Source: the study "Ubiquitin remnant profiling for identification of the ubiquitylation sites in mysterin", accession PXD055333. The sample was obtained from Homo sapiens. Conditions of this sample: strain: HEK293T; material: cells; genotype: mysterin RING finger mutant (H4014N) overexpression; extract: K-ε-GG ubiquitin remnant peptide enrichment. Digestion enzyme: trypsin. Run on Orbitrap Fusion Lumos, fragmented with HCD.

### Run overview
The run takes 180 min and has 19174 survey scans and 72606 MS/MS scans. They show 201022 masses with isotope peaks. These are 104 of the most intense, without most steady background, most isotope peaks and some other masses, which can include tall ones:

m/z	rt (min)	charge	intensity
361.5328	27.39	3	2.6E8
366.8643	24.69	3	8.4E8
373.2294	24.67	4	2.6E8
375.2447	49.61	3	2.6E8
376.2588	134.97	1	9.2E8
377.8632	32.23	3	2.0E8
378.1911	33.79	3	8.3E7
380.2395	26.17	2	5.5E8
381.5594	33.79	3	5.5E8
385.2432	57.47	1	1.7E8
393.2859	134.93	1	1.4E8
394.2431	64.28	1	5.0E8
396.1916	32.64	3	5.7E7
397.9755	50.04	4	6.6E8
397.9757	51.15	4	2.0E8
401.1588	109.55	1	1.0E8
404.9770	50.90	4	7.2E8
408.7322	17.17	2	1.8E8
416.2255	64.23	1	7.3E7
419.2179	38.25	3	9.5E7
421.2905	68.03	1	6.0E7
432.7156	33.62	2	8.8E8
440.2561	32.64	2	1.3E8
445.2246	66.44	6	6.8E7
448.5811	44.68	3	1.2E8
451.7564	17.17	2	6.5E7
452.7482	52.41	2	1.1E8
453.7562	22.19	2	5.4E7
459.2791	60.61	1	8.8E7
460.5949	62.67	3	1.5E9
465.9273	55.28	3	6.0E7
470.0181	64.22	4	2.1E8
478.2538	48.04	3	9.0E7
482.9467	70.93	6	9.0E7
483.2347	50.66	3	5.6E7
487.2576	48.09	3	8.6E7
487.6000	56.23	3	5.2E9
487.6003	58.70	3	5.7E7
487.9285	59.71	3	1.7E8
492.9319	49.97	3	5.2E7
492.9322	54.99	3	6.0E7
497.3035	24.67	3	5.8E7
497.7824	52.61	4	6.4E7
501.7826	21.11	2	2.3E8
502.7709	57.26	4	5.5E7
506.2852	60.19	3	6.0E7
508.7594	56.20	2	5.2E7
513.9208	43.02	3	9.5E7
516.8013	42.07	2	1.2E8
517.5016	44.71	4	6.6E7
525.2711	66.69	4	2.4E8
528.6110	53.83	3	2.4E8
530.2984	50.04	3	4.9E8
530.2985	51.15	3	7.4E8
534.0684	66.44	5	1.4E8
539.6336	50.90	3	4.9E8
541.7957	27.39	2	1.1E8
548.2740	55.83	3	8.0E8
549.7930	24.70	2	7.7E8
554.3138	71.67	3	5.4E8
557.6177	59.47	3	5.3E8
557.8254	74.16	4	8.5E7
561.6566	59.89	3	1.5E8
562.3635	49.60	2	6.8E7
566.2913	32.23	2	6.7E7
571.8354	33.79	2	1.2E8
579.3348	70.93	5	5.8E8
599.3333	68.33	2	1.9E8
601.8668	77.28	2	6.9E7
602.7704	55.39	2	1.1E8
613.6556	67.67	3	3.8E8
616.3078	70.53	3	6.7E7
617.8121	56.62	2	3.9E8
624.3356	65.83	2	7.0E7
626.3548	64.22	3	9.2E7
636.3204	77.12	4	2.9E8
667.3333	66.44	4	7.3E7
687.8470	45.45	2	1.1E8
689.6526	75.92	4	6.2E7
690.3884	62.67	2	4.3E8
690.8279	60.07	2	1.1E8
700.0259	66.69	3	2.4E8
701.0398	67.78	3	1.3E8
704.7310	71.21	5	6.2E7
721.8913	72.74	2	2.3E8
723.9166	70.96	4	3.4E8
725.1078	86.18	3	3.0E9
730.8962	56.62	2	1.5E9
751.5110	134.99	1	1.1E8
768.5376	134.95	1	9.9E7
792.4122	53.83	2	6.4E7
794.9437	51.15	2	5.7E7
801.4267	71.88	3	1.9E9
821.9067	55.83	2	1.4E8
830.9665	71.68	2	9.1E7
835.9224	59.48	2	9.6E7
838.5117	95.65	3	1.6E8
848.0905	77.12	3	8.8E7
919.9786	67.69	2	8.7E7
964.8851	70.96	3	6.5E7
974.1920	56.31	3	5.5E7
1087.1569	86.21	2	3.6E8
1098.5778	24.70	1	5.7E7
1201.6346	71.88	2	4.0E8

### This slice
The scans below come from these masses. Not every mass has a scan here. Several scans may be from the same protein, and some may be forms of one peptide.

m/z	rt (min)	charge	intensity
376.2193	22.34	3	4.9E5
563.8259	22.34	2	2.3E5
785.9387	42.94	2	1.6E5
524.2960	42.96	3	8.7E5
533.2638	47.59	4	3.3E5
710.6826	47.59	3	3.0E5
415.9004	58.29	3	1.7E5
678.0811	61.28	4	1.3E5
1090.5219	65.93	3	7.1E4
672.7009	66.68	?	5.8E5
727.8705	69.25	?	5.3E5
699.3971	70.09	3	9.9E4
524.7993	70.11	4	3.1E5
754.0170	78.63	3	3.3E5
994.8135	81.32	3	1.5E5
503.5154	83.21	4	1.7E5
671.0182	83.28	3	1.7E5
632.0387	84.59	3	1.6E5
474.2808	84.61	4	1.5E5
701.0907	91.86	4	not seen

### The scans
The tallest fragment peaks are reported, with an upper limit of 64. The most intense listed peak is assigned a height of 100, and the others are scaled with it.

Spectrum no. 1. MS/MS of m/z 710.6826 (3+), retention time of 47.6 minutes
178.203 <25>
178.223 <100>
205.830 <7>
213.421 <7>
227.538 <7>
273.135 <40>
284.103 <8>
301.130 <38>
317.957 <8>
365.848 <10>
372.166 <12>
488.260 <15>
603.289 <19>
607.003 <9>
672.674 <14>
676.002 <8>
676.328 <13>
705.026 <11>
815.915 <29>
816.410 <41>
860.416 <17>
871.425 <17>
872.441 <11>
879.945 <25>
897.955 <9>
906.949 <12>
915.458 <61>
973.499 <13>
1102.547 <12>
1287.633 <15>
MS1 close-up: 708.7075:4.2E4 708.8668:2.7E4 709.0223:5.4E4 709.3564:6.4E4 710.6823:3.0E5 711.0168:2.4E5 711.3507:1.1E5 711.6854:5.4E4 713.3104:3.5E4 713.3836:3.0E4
Best hit: NWAQTK[+114.0429]NAELEKDAQNR
ID confidence: 99%
Ions assigned: [(488.26, "y4"), (603.29, "y5"), (860.42, "y7"), (973.50, "y8"), (1102.55, "y9"), (1287.63, "y11"), (815.92, "y13^2"), (879.95, "y14^2"), (915.46, "y15^2"), (301.13, "b2"), (372.17, "b3"), (871.43, "y14-NH3^2"), (906.95, "y15-NH3^2"), (284.10, "b2-NH3"), (273.14, "a2"), (816.41, "y13^2 13C")]

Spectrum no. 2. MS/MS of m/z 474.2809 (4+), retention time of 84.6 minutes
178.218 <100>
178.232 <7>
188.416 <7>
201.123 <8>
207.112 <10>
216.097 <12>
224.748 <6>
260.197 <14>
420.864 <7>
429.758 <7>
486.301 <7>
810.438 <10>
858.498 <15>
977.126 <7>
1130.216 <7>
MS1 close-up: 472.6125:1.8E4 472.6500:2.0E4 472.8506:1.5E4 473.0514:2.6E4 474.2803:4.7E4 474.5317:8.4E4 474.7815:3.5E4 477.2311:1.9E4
Best hit: DIKPENLLLGLK[+114.0429]GELK
ID confidence: 90%
Ions assigned: [(260.20, "y2"), (858.50, "y7"), (429.76, "y7^2"), (486.30, "y8^2"), (810.44, "b7"), (201.12, "a2")]

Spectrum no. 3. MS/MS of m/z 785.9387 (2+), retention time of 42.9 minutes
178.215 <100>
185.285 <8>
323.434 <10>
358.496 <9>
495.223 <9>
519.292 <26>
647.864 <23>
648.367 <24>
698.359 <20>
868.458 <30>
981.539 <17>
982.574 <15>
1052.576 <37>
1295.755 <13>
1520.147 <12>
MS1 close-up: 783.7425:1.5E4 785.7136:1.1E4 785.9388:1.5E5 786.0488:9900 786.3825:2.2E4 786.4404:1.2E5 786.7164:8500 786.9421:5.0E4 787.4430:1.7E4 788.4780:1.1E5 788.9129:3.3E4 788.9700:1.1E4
Best hit: YLK[+114.0429]ALGIHQTGQK
ID confidence: 90%
Ions assigned: [(698.36, "y6"), (868.46, "y8"), (981.54, "y9"), (1052.58, "y10"), (647.86, "y11^2"), (519.29, "b3"), (648.37, "y11^2 13C")]

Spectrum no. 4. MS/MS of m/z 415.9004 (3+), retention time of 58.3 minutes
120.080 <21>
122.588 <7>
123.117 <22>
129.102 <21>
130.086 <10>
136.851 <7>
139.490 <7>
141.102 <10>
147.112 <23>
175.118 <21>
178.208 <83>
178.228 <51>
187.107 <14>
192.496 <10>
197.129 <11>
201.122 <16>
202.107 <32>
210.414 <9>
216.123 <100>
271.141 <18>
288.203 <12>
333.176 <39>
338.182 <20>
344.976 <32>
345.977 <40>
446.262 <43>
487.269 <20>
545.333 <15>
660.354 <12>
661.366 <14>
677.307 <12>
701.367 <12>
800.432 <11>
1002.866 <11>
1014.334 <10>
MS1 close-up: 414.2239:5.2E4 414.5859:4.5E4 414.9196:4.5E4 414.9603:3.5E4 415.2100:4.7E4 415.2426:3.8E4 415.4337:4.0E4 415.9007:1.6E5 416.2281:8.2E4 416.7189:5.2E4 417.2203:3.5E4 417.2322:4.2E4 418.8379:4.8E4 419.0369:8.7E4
Best hit: MK[+114.0429]IVDVIGEK
ID confidence: 99%
Ions assigned: [(147.11, "y1"), (333.18, "y3"), (446.26, "y4"), (545.33, "y5"), (660.35, "y6"), (487.27, "b3"), (701.37, "b5"), (800.43, "b6"), (129.10, "y1-H2O"), (130.09, "y1-NH3")]

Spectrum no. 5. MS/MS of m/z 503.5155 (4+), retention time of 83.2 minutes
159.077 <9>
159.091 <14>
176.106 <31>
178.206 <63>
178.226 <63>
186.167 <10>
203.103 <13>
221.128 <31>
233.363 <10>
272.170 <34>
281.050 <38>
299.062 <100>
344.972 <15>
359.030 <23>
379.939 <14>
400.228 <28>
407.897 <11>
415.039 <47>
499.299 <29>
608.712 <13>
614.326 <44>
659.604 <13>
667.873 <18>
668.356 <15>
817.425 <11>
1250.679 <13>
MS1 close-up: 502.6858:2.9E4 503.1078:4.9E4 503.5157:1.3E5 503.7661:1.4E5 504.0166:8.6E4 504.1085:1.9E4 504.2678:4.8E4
Best hit: FTEWLHEVLK[+114.0429]DVQPR
ID confidence: 90%
Ions assigned: [(272.17, "y2"), (400.23, "y3"), (499.30, "y4"), (614.33, "y5"), (667.87, "y10^2"), (221.13, "a2"), (159.09, "immonium W")]

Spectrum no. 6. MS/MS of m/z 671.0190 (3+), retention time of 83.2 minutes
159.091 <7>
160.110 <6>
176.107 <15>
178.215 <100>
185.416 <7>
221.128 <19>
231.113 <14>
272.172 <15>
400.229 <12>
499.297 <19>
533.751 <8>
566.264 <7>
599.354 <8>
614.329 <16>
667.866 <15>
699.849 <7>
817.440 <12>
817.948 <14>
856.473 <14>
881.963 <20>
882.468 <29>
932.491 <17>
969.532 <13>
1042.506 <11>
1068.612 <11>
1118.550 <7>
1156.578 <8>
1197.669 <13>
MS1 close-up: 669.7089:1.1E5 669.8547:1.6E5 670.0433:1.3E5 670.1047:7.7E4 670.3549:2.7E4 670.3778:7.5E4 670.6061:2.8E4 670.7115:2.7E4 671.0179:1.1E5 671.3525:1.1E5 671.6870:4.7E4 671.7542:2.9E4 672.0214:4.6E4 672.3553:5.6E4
Same neutral mass as scan 5, at another charge and at about the same time. The peaks in common include that scan's y2, y3, y4, y5 and y10^2.
Best hit: FTEWLHEVLK[+114.0429]DVQPR
ID confidence: 99%
Ions assigned: [(272.17, "y2"), (400.23, "y3"), (499.30, "y4"), (614.33, "y5"), (856.47, "y6"), (969.53, "y7"), (1068.61, "y8"), (1197.67, "y9"), (667.87, "y10^2"), (817.44, "y12^2"), (881.96, "y13^2"), (932.49, "y14^2"), (1042.51, "b8"), (231.11, "b2-H2O"), (221.13, "a2"), (159.09, "immonium W"), (817.95, "y12^2 13C"), (882.47, "y13^2 13C")]

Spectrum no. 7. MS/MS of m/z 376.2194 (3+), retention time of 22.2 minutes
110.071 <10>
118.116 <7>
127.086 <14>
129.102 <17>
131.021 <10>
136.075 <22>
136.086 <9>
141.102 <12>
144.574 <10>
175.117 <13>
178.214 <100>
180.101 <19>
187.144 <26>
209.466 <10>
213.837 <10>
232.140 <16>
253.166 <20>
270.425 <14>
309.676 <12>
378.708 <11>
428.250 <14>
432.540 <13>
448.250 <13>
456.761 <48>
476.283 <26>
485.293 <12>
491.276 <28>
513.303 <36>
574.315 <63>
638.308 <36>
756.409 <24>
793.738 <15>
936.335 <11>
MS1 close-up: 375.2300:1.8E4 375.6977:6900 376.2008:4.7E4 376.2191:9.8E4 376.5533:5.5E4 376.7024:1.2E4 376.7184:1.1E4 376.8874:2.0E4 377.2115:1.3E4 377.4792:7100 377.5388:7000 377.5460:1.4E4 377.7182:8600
Best hit: TLRPQGK[+114.0429]GR
ID confidence: 99%
Ions assigned: [(175.12, "y1"), (232.14, "y2"), (756.41, "y6"), (378.71, "y6^2"), (456.76, "y7^2"), (513.30, "y8^2"), (448.25, "b7^2"), (187.14, "a2")]

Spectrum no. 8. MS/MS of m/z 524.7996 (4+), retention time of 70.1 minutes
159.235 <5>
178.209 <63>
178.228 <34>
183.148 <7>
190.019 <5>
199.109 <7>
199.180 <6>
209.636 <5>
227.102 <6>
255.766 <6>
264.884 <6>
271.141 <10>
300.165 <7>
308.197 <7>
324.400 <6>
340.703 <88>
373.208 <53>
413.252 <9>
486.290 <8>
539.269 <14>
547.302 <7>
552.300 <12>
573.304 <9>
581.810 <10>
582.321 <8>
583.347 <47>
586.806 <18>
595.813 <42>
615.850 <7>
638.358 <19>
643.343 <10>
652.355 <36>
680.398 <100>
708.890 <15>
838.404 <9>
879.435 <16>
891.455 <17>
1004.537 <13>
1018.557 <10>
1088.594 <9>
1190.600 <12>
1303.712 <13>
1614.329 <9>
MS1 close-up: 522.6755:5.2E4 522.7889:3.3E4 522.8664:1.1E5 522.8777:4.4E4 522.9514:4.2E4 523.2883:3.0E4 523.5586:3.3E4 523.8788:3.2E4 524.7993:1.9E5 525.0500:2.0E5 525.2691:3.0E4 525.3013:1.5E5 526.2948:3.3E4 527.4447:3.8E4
Best hit: GK[+114.0429]LEEAHPTLIIPPLPEK
ID confidence: 99%
Ions assigned: [(373.21, "y3"), (486.29, "y4"), (583.35, "y5"), (680.40, "y6"), (340.70, "y6^2"), (300.17, "b2"), (413.25, "b3"), (879.44, "b7"), (539.27, "b9^2"), (1190.60, "b10"), (595.81, "b10^2"), (1303.71, "b11"), (652.36, "b11^2"), (708.89, "b12^2"), (586.81, "b10-H2O^2"), (643.34, "b11-H2O^2"), (199.11, "int(PT)"), (227.10, "int(PE)"), (308.20, "int(IPP)")]

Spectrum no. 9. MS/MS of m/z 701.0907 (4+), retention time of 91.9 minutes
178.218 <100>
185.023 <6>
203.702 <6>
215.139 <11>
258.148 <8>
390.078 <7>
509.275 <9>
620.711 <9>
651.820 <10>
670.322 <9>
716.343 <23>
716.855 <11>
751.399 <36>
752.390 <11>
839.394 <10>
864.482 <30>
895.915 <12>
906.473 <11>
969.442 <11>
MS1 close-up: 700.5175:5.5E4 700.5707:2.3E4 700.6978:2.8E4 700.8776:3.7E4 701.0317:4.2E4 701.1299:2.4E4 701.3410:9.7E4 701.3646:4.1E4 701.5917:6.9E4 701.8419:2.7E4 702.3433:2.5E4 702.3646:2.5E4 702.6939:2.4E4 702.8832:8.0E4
Best hit: GVK[+114.0429]NRPEEFMEMNNFIELFSQK
ID confidence: 90%
Ions assigned: [(509.28, "y4"), (751.40, "y6"), (864.48, "y7"), (651.82, "b10^2"), (716.34, "b11^2"), (895.92, "b14^2"), (969.44, "b15^2"), (258.15, "y2-NH3")]

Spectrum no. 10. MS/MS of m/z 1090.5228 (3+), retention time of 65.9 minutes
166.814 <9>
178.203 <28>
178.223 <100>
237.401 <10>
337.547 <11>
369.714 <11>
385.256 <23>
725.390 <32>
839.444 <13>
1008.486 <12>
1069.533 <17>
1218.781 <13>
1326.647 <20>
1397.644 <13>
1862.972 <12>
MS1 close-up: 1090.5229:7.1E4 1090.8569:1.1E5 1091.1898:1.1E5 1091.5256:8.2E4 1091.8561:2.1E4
Best hit: ALGIHQTGQK[+114.0429]VTDDMYAEQTENPENPLR
ID confidence: 60%
Ions assigned: [(385.26, "y3"), (725.39, "y6"), (839.44, "y7"), (1069.53, "y9"), (1326.65, "y11"), (1397.64, "y12")]

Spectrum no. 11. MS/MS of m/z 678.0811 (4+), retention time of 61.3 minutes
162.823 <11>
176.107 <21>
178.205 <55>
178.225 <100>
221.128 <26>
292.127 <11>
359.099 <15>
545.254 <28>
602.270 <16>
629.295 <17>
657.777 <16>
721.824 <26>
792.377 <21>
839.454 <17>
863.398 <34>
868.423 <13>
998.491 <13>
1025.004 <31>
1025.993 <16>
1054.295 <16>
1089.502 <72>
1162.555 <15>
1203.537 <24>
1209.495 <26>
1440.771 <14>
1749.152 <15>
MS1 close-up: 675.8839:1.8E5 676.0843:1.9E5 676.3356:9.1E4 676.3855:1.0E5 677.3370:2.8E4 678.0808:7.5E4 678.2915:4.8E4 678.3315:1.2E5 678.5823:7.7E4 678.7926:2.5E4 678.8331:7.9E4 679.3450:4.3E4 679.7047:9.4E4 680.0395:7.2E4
Best hit: FTGNQIAK[+114.0429]IYQQNPEAYSHTER
ID confidence: 90%
Ions assigned: [(629.30, "y5"), (792.38, "y6"), (863.40, "y7"), (1089.50, "y9"), (545.25, "y9^2"), (1203.54, "y10"), (602.27, "y10^2"), (1025.00, "y16^2"), (657.78, "y11-NH3^2"), (721.82, "y12-NH3^2"), (221.13, "a2"), (292.13, "int(YQ)")]

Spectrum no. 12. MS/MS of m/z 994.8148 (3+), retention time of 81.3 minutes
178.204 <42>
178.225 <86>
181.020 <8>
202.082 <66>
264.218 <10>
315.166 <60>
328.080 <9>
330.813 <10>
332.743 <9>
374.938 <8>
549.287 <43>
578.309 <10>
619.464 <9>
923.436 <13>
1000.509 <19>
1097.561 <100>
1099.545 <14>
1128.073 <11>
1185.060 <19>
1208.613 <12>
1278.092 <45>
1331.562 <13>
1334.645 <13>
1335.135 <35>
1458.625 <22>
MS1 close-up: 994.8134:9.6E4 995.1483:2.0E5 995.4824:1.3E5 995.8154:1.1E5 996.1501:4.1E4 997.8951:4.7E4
Best hit: SNILWDK[+114.0429]EHIYDEQPPNVEEWVK
ID confidence: 90%
Ions assigned: [(1000.51, "y8"), (1097.56, "y9"), (549.29, "y9^2"), (1185.06, "y18^2"), (1278.09, "y19^2"), (1334.65, "y20^2"), (202.08, "b2"), (315.17, "b3")]

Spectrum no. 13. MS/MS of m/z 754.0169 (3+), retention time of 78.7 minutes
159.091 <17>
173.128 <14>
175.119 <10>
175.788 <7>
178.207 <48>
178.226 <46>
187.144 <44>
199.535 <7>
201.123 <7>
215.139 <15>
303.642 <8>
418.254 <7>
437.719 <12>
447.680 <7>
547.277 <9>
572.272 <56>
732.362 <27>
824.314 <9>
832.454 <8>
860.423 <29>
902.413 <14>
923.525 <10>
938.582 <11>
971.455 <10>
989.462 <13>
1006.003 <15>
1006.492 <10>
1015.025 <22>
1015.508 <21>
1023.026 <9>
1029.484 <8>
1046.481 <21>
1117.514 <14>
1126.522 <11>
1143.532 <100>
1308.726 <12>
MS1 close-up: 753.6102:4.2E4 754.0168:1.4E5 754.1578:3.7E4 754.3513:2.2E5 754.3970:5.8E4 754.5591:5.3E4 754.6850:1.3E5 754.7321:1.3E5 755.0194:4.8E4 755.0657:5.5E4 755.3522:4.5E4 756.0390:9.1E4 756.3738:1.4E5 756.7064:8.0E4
Best hit: YK[+114.0429]YWFSQPGEQGQWWR
ID confidence: 99%
Ions assigned: [(175.12, "y1"), (547.28, "y3"), (732.36, "y5"), (860.42, "y6"), (1046.48, "y8"), (1143.53, "y9"), (572.27, "y9^2"), (902.41, "b5"), (989.46, "b6"), (1117.51, "b7"), (1126.52, "y9-NH3"), (971.46, "b6-H2O"), (159.09, "immonium W")]

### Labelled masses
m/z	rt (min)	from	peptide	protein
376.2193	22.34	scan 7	TLRPQGK[+114.0429]GR	LMF2
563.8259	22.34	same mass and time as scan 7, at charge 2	TLRPQGK[+114.0429]GR	LMF2
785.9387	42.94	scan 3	YLK[+114.0429]ALGIHQTGQK	QRICH1
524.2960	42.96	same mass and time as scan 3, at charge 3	YLK[+114.0429]ALGIHQTGQK	QRICH1
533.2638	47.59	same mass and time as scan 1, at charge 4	NWAQTK[+114.0429]NAELEKDAQNR	QRICH1
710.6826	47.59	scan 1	NWAQTK[+114.0429]NAELEKDAQNR	QRICH1
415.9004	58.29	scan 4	MK[+114.0429]IVDVIGEK	PRKAR2A
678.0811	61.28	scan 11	FTGNQIAK[+114.0429]IYQQNPEAYSHTER	XYLB
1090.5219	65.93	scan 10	ALGIHQTGQK[+114.0429]VTDDMYAEQTENPENPLR (uncertain)	QRICH1, if the peptide is right
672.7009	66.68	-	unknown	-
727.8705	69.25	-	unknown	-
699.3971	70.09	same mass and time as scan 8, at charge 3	GK[+114.0429]LEEAHPTLIIPPLPEK	SNX7
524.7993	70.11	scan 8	GK[+114.0429]LEEAHPTLIIPPLPEK	SNX7
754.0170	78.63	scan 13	YK[+114.0429]YWFSQPGEQGQWWR	LMF2
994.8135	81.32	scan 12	SNILWDK[+114.0429]EHIYDEQPPNVEEWVK	OCLN
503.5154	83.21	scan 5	FTEWLHEVLK[+114.0429]DVQPR	QRICH1
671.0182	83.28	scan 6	FTEWLHEVLK[+114.0429]DVQPR	QRICH1
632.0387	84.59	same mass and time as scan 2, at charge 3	DIKPENLLLGLK[+114.0429]GELK	AURKB
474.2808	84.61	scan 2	DIKPENLLLGLK[+114.0429]GELK	AURKB
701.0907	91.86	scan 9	GVK[+114.0429]NRPEEFMEMNNFIELFSQK	SNX7

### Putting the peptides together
- Scans 1, 3, 5 and 6: 3 peptides of Transcriptional regulator QRICH1 (QRICH1, Q2TAL8). These scans cover residues 484-500, 577-591 and 670-682 of its 776 residues. Scan 10 may belong here too.
- Scans 7 and 13: 2 peptides of Lipase maturation factor 2 (LMF2, Q9BU23). These scans cover residues 45-53 and 562-577 of its 707 residues.
- Scans 8 and 9: 2 peptides of Sorting nexin-7 (SNX7, Q9UNH6). These scans cover residues 82-99 and 178-199 of its 387 residues.